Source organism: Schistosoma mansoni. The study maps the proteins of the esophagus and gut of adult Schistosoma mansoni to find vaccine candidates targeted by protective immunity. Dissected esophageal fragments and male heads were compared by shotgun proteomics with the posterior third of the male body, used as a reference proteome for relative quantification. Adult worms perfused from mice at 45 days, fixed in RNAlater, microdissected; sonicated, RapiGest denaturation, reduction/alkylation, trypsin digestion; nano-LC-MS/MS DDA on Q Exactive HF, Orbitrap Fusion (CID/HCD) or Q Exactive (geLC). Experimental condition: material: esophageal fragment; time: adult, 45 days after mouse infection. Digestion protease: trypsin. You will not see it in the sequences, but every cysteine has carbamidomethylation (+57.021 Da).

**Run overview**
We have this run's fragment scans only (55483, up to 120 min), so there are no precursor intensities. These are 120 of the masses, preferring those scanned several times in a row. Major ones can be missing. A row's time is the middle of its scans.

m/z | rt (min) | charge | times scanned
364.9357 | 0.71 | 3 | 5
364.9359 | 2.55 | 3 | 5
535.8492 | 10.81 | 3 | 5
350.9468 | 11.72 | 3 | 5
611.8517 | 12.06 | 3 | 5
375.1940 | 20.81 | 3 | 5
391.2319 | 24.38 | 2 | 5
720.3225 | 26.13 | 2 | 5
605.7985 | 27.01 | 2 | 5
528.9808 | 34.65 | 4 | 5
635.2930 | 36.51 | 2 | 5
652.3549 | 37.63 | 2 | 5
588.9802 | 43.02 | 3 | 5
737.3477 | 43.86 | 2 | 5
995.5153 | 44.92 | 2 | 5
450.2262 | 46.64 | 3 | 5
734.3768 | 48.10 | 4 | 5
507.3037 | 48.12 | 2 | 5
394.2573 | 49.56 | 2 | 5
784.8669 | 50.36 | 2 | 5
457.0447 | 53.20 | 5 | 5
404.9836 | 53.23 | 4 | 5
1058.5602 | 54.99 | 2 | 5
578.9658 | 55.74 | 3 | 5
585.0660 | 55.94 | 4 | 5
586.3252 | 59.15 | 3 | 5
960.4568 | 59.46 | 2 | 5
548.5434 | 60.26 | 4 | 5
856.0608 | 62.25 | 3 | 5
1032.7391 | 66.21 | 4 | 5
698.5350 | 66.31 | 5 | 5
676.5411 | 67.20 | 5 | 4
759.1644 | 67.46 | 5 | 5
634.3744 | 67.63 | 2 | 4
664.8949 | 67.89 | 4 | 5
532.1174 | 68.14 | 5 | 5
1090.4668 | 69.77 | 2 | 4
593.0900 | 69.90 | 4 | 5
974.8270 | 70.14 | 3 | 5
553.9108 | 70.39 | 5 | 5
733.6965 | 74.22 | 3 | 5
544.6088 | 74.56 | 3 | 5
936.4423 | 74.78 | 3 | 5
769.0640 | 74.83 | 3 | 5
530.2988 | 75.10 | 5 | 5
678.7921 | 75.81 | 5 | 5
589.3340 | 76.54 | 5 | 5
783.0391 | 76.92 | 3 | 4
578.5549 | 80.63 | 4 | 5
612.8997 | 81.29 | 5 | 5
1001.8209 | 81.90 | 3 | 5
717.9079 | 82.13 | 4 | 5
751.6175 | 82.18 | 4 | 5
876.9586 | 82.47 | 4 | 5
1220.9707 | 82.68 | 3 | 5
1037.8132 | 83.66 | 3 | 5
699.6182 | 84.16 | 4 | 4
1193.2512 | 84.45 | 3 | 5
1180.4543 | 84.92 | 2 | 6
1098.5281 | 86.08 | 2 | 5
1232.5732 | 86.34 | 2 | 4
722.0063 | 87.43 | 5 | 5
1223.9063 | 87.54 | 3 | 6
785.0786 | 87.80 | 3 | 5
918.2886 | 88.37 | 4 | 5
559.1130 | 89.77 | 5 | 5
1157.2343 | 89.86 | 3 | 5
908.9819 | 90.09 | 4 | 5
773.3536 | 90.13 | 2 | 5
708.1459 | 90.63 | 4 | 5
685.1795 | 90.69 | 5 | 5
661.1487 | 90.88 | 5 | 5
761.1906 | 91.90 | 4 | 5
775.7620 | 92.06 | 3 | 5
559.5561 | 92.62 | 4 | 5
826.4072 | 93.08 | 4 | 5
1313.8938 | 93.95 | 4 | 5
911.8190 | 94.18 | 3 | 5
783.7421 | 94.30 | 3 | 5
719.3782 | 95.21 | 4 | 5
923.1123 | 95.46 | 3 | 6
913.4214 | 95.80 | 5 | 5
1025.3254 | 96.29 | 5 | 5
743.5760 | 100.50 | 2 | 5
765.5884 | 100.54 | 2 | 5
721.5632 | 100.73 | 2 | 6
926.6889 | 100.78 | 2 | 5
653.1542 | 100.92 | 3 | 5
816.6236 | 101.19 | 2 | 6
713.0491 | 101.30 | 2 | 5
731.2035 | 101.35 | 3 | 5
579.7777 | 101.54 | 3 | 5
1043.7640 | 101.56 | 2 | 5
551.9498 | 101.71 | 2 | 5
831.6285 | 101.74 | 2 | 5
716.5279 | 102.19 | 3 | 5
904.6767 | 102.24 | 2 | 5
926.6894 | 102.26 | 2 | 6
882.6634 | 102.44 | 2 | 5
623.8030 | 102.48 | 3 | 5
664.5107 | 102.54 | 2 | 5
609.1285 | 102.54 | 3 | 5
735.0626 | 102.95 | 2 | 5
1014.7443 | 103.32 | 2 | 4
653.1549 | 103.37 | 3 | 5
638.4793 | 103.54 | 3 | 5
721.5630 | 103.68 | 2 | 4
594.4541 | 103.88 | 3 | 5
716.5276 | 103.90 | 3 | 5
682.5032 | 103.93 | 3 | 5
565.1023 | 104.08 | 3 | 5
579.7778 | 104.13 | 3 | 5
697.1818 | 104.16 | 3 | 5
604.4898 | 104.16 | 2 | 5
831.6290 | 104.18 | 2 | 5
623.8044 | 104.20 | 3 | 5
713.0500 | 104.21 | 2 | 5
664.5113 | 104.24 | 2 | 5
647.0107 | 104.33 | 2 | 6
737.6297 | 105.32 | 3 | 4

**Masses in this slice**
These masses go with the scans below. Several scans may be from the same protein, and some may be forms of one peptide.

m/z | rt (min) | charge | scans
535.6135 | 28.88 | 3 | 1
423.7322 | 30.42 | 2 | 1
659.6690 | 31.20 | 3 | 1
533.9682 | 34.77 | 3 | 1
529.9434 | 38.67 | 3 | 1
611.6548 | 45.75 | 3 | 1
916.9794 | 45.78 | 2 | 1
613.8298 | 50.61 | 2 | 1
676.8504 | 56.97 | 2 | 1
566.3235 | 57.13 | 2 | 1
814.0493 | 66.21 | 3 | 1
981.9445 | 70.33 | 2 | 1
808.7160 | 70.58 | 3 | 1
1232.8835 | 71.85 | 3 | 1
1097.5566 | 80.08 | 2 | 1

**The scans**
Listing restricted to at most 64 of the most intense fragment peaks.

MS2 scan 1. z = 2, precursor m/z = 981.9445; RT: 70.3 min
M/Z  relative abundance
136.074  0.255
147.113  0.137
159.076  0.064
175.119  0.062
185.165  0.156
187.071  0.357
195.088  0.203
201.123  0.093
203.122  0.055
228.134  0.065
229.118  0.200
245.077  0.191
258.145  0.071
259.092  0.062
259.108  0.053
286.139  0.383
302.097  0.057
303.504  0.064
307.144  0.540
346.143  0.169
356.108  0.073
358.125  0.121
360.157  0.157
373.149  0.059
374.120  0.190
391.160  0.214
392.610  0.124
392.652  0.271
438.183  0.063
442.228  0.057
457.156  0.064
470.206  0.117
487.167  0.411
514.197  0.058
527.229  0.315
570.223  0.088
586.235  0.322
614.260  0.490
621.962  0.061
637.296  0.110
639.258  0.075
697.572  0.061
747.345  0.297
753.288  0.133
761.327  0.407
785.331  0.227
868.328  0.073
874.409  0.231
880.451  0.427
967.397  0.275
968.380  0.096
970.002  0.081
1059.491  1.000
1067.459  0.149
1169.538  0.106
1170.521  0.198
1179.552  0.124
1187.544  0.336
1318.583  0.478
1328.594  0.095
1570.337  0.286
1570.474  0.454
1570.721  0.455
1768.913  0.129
Sequence: GEVMDLMQGQLFSGYCK
Confidence in the match: 0.99
Protein: Putative l-lactate dehydrogenase (G4VRF8)
Peak labels:
- 136.074: immonium Y
- 147.113: y1
- 159.076: a2
- 187.071: b2
- 201.123: EV-CO internal
- 229.118: EV internal
- 258.145: a3
- 286.139: b3
- 307.144: y2
- 346.143: VMD internal
- 360.157: EVM internal
- 470.206: y3
- 514.197: b5-H2O
- 527.229: y4
- 614.260: y5
- 761.327: y6
- 874.409: y7
- 1059.491: y9
- 1169.538: y10-H2O
- 1170.521: y10-NH3
- 1187.544: y10
- 1318.583: y11

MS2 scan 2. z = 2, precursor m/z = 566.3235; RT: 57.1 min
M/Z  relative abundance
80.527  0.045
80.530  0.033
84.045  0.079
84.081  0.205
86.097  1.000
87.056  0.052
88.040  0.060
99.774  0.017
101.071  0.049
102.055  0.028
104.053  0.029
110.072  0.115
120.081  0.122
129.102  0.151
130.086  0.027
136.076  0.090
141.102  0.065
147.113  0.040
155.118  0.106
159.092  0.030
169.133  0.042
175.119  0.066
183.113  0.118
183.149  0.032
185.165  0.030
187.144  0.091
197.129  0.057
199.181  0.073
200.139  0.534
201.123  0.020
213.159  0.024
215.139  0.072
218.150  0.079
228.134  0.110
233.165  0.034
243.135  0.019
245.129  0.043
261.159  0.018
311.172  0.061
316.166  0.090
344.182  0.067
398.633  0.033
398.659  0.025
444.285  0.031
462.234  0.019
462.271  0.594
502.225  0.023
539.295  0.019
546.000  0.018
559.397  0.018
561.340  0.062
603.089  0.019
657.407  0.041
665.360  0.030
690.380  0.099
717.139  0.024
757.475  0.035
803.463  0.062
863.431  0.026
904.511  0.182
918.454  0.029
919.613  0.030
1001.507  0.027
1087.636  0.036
Sequence: NITIEVPFAK
Confidence in the match: 0.99
Protein: TIP41-like protein (G4VTL9)
Peak labels:
- 84.045: immonium E-H2O
- 84.081: immonium K-NH3
- 86.097: immonium L/I
- 87.056: a1
- 102.055: immonium E
- 120.081: immonium F
- 129.102: y1-H2O
- 130.086: y1-NH3
- 147.113: y1
- 169.133: VP-CO internal
- 187.144: IT-CO internal
- 197.129: VP internal
- 200.139: a2
- 201.123: y2-NH3
- 215.139: IT internal
- 218.150: y2
- 228.134: b2
- 243.135: IE internal
- 245.129: PF internal
- 311.172: b3-H2O
- 316.166: PFA internal
- 344.182: TIE internal
- 462.271: y4
- 561.340: y5
- 690.380: y6
- 803.463: y7
- 904.511: y8

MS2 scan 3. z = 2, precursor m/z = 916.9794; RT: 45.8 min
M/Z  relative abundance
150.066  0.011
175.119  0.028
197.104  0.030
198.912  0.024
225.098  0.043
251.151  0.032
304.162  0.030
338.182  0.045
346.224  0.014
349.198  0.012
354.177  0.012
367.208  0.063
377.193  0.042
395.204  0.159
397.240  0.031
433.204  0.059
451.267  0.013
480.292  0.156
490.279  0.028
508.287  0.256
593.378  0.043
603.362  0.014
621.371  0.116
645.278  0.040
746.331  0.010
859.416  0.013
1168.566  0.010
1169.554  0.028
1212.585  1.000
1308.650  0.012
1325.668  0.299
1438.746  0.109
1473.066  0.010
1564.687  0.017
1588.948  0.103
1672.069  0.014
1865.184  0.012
Sequence: GISHIIPQQLTPDEER
Confidence in the match: 0.99
Protein: Putative l-lactate dehydrogenase (G4VRF8)
Peak labels:
- 175.119: y1
- 197.104: SH-CO internal
- 225.098: SH internal
- 251.151: HI internal
- 304.162: y2
- 338.182: ISH internal
- 354.177: PQQ internal
- 367.208: a4
- 377.193: b4-H2O
- 395.204: b4
- 433.204: y3
- 451.267: ISHI internal
- 480.292: a5
- 490.279: b5-H2O
- 508.287: b5
- 593.378: a6
- 603.362: b6-H2O
- 621.371: b6
- 645.278: y5
- 746.331: y6
- 859.416: y7
- 1212.585: y10
- 1308.650: y11-NH3
- 1325.668: y11
- 1438.746: y12

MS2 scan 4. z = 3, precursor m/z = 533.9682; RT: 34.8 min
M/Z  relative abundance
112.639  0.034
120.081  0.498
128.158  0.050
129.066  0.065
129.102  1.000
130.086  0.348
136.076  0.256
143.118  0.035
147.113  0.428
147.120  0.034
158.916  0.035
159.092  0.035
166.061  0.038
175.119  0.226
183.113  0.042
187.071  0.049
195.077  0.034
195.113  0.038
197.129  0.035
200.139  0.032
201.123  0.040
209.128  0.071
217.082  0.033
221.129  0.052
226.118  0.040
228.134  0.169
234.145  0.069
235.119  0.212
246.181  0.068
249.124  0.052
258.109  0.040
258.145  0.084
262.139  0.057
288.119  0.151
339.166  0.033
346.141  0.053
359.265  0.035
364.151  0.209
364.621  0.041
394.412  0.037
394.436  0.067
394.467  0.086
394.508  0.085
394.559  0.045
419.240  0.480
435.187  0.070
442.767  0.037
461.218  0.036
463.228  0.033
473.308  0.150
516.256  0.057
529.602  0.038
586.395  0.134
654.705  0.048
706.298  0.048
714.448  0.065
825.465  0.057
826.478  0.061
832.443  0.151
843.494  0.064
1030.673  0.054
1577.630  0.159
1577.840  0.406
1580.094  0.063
Sequence: IKQCVQEQINIVK
Confidence in the match: 0.99
Protein: Putative l-lactate dehydrogenase (G4VRF8)
Peak labels:
- 129.102: y1-H2O
- 130.086: y1-NH3
- 147.113: y1
- 246.181: y2
- 359.265: y3
- 473.308: y4
- 586.395: y5
- 714.448: y6
- 843.494: y7

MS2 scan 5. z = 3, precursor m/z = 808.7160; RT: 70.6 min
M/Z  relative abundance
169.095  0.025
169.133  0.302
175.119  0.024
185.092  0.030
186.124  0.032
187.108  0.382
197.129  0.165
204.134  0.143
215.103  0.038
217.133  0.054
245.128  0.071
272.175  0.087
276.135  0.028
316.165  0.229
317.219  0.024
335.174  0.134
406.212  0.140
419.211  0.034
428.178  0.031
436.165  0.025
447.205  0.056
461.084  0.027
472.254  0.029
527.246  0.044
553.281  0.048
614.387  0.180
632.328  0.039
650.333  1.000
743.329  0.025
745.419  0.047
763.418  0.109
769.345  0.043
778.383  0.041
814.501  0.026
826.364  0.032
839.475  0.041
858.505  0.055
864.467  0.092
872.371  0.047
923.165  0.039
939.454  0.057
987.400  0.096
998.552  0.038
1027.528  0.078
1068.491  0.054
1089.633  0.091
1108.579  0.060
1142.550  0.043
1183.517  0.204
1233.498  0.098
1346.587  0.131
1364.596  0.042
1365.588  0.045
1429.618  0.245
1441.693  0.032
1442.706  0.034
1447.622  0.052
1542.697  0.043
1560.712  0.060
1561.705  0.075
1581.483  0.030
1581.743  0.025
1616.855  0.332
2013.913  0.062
Sequence: DVPVFQCHGLEDYTIPFAMGK
Confidence in the match: 0.99
Protein: palmitoyl-protein hydrolase (SmLPLH, O18501)
Peak labels:
- 169.133: VP-CO internal
- 186.124: y2-H2O
- 187.108: a2
- 197.129: VP internal
- 204.134: y2
- 215.103: b2
- 217.133: PF-CO internal
- 245.128: PF internal
- 276.135: FQ internal
- 316.165: PFA internal
- 335.174: y3
- 406.212: y4
- 436.165: FQC internal
- 447.205: PFAM internal
- 472.254: PVFQ internal
- 553.281: y5
- 650.333: y6
- 763.418: y7
- 769.345: PVFQCH internal
- 864.467: y8
- 1027.528: y9
- 1142.550: y10
- 1441.693: y13
- 1442.706: y13 isotope
- 2013.913: y17

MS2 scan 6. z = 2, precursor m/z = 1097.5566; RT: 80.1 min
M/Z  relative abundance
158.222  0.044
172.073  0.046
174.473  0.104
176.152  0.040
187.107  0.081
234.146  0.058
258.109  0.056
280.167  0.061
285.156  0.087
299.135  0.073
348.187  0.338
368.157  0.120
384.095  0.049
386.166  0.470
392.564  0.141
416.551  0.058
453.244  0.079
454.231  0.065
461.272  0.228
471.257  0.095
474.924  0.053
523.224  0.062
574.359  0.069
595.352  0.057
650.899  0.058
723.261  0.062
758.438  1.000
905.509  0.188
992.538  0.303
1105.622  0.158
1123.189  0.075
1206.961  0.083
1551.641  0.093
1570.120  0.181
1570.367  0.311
Sequence: DVNGIQEDAFLSFPSLINSK
Confidence in the match: 0.90
Protein: Putative l-lactate dehydrogenase (G4VRF8)
Peak labels:
- 172.073: NG internal
- 187.107: a2
- 234.146: y2
- 258.109: QE internal
- 285.156: NGI internal
- 348.187: y3
- 368.157: b4-H2O
- 386.166: b4
- 461.272: y4
- 574.359: y5
- 758.438: y7
- 905.509: y8
- 992.538: y9
- 1105.622: y10

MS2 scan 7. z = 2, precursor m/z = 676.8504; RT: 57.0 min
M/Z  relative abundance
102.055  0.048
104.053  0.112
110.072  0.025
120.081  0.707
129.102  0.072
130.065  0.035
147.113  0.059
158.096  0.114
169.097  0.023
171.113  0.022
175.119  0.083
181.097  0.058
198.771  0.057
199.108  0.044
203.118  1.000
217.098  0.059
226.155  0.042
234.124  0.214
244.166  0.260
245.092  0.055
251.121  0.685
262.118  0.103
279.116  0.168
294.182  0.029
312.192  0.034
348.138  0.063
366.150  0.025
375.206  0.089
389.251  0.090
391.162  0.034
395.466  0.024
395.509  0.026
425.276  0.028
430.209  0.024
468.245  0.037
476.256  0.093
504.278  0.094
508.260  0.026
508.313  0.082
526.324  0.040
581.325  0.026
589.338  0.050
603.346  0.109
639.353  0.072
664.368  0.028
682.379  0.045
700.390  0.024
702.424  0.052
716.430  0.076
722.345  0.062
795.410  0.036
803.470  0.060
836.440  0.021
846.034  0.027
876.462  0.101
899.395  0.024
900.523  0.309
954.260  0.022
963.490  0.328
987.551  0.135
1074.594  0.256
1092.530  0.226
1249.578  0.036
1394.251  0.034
Sequence: FMSSPTLLTMPK
Confidence in the match: 0.99
Protein: palmitoyl-protein hydrolase (SmLPLH, O18501)
Peak labels:
- 104.053: immonium M
- 120.081: immonium F
- 129.102: y1-H2O
- 147.113: y1
- 171.113: PT-CO internal
- 181.097: PT-H2O internal
- 199.108: PT internal
- 226.155: y2-H2O
- 244.166: y2
- 251.121: a2
- 279.116: b2
- 294.182: PTL-H2O internal
- 312.192: PTL internal
- 348.138: b3-H2O
- 366.150: b3
- 375.206: y3
- 425.276: PTLL internal
- 476.256: y4
- 526.324: PTLLT internal
- 589.338: y5
- 702.424: y6
- 803.470: y7
- 900.523: y8
- 987.551: y9
- 1074.594: y10
Probably mixed in: NFESCLVDTIR (2+), giving y1 175.119, b2 262.118, y3 389.251, b3 391.162, y4 504.278, y5 603.346, y6 716.430, y7 876.462, y8 963.490, y9 1092.530

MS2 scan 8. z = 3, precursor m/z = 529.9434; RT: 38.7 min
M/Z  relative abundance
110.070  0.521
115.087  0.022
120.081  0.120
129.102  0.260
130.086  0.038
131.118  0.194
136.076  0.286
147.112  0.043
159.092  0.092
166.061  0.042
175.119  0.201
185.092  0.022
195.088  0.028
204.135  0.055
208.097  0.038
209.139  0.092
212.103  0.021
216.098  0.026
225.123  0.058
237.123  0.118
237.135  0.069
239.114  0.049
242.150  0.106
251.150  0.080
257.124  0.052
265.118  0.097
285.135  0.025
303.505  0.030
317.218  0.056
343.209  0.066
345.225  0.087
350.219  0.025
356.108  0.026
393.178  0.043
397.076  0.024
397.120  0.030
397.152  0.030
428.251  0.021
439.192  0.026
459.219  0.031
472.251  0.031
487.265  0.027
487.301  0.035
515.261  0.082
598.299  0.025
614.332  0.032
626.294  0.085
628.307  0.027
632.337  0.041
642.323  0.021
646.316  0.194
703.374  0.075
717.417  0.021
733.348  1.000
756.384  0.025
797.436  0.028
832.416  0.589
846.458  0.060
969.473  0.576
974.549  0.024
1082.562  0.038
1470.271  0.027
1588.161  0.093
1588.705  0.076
Sequence: QDEAGIKEASLELGK
Confidence in the match: 0.90
Protein: palmitoyl-protein hydrolase (SmLPLH, O18501)
Peak labels:
- 129.102: y1-H2O
- 130.086: y1-NH3
- 147.112: y1
- 204.135: y2
- 216.098: a2
- 317.218: y3
- 356.108: b3-NH3
- 428.251: y4-H2O
- 717.417: y7
- 846.458: y8
- 974.549: y9

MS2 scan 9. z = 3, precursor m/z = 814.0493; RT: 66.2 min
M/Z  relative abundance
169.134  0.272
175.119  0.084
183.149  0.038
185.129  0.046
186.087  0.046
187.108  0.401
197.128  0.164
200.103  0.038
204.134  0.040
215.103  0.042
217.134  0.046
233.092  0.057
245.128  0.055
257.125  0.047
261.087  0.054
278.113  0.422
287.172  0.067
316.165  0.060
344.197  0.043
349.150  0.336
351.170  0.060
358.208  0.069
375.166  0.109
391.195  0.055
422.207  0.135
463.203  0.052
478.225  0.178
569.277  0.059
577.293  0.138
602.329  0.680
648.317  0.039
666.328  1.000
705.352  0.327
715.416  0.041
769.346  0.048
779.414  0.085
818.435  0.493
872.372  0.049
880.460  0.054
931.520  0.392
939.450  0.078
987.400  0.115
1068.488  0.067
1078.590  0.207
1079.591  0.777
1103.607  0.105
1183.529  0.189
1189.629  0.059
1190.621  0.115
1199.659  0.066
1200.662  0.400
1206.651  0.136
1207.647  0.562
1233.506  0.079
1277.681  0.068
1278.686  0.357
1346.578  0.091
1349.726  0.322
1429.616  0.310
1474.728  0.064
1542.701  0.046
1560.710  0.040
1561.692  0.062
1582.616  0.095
Relative to scan 5, the neutral mass is about 16.00 Da heavier. Shared peaks include scan 5's b2 and y2. Moved by the same mass: scan 5's y3 to 351.170, y4 to 422.207, y5 to 569.277, y6 to 666.328, y7 to 779.414.
Sequence: DVPVFQCHGLEDYTIPFAM[Oxidation]GK
Confidence in the match: 0.90
Protein: palmitoyl-protein hydrolase (SmLPLH, O18501)
Peak labels:
- 187.108: a2
- 204.134: y2
- 215.103: b2
- 287.172: y3-CH4SO
- 351.170: y3
- 358.208: y4-CH4SO
- 422.207: y4
- 569.277: y5
- 602.329: y6-CH4SO
- 666.328: y6
- 715.416: y7-CH4SO
- 779.414: y7
- 880.460: y8
Probably mixed in: YNAAQFLLQVSSER (2+), giving y1 175.119, b2 278.113, b3 349.150, y3 391.195, y4 478.225, y5 577.293, y6 705.352, y7 818.435, y8 931.520, y9 1078.590, y10 1206.651, y11 1277.681

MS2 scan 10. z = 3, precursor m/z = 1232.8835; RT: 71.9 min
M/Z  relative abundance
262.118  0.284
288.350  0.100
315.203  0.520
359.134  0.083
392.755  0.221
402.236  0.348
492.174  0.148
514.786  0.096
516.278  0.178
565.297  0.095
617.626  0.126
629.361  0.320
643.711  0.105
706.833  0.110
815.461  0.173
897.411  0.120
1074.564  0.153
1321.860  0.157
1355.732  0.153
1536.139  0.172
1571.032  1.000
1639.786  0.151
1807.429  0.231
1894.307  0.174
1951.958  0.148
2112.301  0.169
Sequence: NFDDEGESDLSNANDLAHLSSEFDSATSVLNSPAK
Confidence in the match: 0.90
Protein: PDZ domain-containing protein (A0A5K4F1Q2)
Peak labels:
- 262.118: b2
- 315.203: y3
- 359.134: b3-H2O
- 402.236: y4
- 492.174: b4
- 516.278: y5
- 629.361: y6
- 815.461: y8
- 1639.786: y16

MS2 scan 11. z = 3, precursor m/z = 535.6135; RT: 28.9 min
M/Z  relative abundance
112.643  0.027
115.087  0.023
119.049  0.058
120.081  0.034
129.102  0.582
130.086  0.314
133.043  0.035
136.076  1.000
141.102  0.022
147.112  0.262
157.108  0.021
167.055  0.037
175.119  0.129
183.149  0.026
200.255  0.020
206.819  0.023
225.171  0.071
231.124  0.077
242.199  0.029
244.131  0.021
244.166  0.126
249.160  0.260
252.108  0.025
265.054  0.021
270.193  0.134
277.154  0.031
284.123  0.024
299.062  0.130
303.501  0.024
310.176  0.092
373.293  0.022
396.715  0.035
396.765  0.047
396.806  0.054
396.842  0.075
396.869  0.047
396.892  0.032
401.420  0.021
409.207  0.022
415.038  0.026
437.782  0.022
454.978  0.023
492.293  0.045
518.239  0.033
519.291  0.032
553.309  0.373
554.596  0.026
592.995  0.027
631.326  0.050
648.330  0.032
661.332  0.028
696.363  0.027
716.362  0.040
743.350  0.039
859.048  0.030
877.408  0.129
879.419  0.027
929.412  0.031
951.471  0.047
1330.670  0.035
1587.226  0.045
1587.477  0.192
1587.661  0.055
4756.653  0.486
Sequence: RLPADTCDRPLYK
Confidence in the match: 0.99
Protein: Putative gtp-binding protein rit (G4VFF2)
Peak labels:
- 129.102: y1-H2O
- 130.086: y1-NH3
- 133.043: immonium C(cam)
- 136.076: immonium Y
- 147.112: y1
- 175.119: b3-H2O++
- 242.199: a2
- 270.193: b2
- 277.154: b5++
- 284.123: PAD internal
- 310.176: y2
- 553.309: b5
- 648.330: b11++
- 929.412: b8
- 951.471: y7

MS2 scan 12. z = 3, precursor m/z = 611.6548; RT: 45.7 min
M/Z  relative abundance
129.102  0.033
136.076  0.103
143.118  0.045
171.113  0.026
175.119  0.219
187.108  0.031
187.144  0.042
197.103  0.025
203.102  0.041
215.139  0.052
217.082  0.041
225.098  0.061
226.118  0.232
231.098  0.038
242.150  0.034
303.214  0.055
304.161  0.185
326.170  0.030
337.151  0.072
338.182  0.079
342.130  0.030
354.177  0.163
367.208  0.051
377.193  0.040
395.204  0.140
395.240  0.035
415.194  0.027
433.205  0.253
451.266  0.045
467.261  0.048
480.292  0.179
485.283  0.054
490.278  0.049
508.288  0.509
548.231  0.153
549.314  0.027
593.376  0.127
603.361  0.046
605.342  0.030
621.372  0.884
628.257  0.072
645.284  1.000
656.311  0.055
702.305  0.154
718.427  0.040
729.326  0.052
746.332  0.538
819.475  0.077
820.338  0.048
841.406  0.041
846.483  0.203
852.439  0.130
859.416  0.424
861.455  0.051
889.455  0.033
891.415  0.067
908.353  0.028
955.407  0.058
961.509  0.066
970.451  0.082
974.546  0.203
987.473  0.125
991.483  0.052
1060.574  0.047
The same neutral mass as scan 3, in a different charge state and at about the same time. Shared peaks include that scan's b5, b6, y1, y2, y3, y5, y6 and y7.
Sequence: GISHIIPQQLTPDEER
Confidence in the match: 0.99
Protein: Putative l-lactate dehydrogenase (G4VRF8)
Peak labels:
- 143.118: a2
- 171.113: b2
- 175.119: y1
- 187.144: LT-CO internal
- 197.103: SH-CO internal
- 215.139: LT internal
- 225.098: SH internal
- 226.118: PQ internal
- 242.150: QL internal
- 304.161: y2
- 338.182: ISH internal
- 342.130: PDE internal
- 354.177: PQQ internal
- 367.208: a4
- 377.193: b4-H2O
- 395.204: b4
- 415.194: y3-H2O
- 433.205: y3
- 451.266: ISHI internal
- 467.261: IPQQ internal
- 480.292: a5
- 490.278: b5-H2O
- 508.288: b5
- 548.231: y4
- 593.376: a6
- 603.361: b6-H2O
- 621.372: b6
- 628.257: y5-NH3
- 645.284: y5
- 718.427: b7
- 746.332: y6
- 841.406: y7-H2O
- 846.483: b8
- 859.416: y7
- 970.451: y8-NH3
- 974.546: b9
- 987.473: y8

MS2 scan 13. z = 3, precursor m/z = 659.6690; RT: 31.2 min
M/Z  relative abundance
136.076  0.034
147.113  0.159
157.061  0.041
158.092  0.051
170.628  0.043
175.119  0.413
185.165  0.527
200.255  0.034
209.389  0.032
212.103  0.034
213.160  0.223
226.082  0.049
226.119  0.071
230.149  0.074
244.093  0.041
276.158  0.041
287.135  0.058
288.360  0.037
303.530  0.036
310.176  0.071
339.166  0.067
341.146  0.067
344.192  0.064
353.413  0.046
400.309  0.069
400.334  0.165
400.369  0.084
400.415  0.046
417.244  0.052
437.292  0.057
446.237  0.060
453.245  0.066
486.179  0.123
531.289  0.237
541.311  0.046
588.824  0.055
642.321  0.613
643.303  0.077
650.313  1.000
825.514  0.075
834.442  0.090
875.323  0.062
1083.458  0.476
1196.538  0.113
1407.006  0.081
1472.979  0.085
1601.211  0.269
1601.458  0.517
Sequence: LVTKNPQIGSSSDPENYK
Confidence in the match: 0.90
Protein: Putative l-lactate dehydrogenase (G4VRF8)
Peak labels:
- 136.076: immonium Y
- 147.113: y1
- 185.165: a2
- 213.160: b2
- 310.176: y2
- 341.146: PEN internal
- 344.192: TKN internal
- 453.245: NPQI internal
- 650.313: y5
- 1083.458: y10
- 1196.538: y11

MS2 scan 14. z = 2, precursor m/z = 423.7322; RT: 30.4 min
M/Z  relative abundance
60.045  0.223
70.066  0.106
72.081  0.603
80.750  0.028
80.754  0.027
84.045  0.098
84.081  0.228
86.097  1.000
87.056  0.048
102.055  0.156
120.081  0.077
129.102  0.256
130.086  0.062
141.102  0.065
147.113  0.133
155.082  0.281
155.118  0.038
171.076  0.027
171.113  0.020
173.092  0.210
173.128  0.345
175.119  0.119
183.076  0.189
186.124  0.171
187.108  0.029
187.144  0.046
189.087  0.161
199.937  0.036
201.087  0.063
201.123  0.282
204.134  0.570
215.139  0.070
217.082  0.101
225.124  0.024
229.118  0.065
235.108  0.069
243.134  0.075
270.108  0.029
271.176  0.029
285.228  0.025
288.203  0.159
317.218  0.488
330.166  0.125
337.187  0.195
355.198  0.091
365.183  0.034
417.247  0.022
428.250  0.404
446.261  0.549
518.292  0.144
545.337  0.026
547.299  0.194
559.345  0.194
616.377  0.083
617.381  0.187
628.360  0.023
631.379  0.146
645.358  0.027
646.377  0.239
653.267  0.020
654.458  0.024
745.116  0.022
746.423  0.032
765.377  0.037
Compared with scan 8, this peptide measures about 741.36 Da lighter. Recurring here: scan 8's y1, y2 and y3.
Sequence: EASLELGK
Confidence in the match: 0.99
Protein: palmitoyl-protein hydrolase (SmLPLH, O18501)
Peak labels:
- 60.045: immonium S
- 84.045: immonium E-H2O
- 84.081: immonium K-NH3
- 86.097: immonium L/I
- 102.055: a1
- 129.102: y1-H2O
- 130.086: y1-NH3
- 147.113: y1
- 171.113: LG internal
- 173.092: a2
- 173.128: SL-CO internal
- 183.076: b2-H2O
- 186.124: y2-H2O
- 187.108: y2-NH3
- 201.087: b2
- 201.123: SL internal
- 204.134: y2
- 215.139: LE-CO internal
- 225.124: LE-H2O internal
- 243.134: LE internal
- 270.108: b3-H2O
- 317.218: y3
- 330.166: SLE internal
- 428.250: y4-H2O
- 446.261: y4
- 559.345: y5
- 628.360: y6-H2O
- 646.377: y6

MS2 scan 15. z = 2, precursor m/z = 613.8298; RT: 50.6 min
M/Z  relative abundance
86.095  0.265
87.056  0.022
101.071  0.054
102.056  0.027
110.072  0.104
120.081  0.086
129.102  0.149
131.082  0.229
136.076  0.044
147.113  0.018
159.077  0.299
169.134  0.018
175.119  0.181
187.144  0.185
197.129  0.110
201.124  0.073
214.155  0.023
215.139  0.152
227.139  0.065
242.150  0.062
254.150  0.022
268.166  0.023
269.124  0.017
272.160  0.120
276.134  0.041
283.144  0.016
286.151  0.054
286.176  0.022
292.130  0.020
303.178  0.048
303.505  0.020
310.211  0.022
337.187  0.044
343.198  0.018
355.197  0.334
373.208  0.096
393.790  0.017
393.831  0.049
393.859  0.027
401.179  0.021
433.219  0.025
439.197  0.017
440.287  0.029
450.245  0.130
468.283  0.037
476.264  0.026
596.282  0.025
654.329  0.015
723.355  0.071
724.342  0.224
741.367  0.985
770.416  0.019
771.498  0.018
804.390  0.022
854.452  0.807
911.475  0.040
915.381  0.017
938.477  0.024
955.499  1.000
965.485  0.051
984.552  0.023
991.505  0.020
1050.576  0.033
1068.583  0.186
Sequence: SALTIQYFQR
Confidence in the match: 0.99
Protein: Putative gtp-binding protein rit (G4VFF2)
Peak labels:
- 86.095: immonium L/I
- 101.071: immonium Q
- 120.081: immonium F
- 131.082: a2
- 136.076: immonium Y
- 159.077: b2
- 175.119: y1
- 187.144: LT-CO internal
- 197.129: LT-H2O internal
- 214.155: IQ-CO internal
- 215.139: LT internal
- 242.150: IQ internal
- 254.150: b3-H2O
- 268.166: ALT-H2O internal
- 272.160: b3
- 276.134: FQ internal
- 286.151: y2-NH3
- 286.176: ALT internal
- 292.130: QY internal
- 303.178: y2
- 343.198: TIQ internal
- 355.197: b4-H2O
- 373.208: b4
- 433.219: y3-NH3
- 439.197: QYF internal
- 450.245: y3
- 468.283: b5-H2O
- 596.282: y4-NH3
- 724.342: y5-NH3
- 741.367: y5
- 854.452: y6
- 938.477: y7-NH3
- 955.499: y7
- 1050.576: y8-H2O
- 1068.583: y8

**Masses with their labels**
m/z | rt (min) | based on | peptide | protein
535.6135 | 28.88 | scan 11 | RLPADTCDRPLYK | Putative gtp-binding protein rit (G4VFF2)
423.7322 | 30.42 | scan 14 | EASLELGK | SmLPLH
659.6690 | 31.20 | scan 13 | LVTKNPQIGSSSDPENYK | Putative l-lactate dehydrogenase (G4VRF8)
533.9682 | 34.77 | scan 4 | IKQCVQEQINIVK | Putative l-lactate dehydrogenase (G4VRF8)
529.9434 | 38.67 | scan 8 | QDEAGIKEASLELGK | SmLPLH
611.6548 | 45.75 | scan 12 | GISHIIPQQLTPDEER | Putative l-lactate dehydrogenase (G4VRF8)
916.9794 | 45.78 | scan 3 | GISHIIPQQLTPDEER | Putative l-lactate dehydrogenase (G4VRF8)
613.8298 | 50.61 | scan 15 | SALTIQYFQR | Putative gtp-binding protein rit (G4VFF2)
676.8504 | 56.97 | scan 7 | FMSSPTLLTMPK | SmLPLH
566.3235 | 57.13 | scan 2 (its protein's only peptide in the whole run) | NITIEVPFAK | TIP41-like protein (G4VTL9) (rests on one peptide)
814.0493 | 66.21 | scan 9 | DVPVFQCHGLEDYTIPFAM[Oxidation]GK | SmLPLH
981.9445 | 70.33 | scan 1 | GEVMDLMQGQLFSGYCK | Putative l-lactate dehydrogenase (G4VRF8)
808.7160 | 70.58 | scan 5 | DVPVFQCHGLEDYTIPFAMGK | SmLPLH
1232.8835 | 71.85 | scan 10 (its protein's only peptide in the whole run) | NFDDEGESDLSNANDLAHLSSEFDSATSVLNSPAK | PDZ domain-containing protein (A0A5K4F1Q2) (rests on one peptide)
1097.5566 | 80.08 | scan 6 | DVNGIQEDAFLSFPSLINSK | Putative l-lactate dehydrogenase (G4VRF8)

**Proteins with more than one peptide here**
- Scans 1, 3, 4, 6, 12 and 13: 5 peptides of Putative l-lactate dehydrogenase (G4VRF8). These scans cover residues 56-72, 206-223, 274-309 and 311-323 of its 327 residues.
- Scans 5, 7, 8, 9 and 14: 4 peptides of palmitoyl-protein hydrolase (SmLPLH, O18501). These scans cover residues 93-107 and 161-193 of its 239 residues.
- Scans 11 and 15: 2 peptides of Putative gtp-binding protein rit (G4VFF2). These scans cover residues 5-17 and 29-38 of its 199 residues.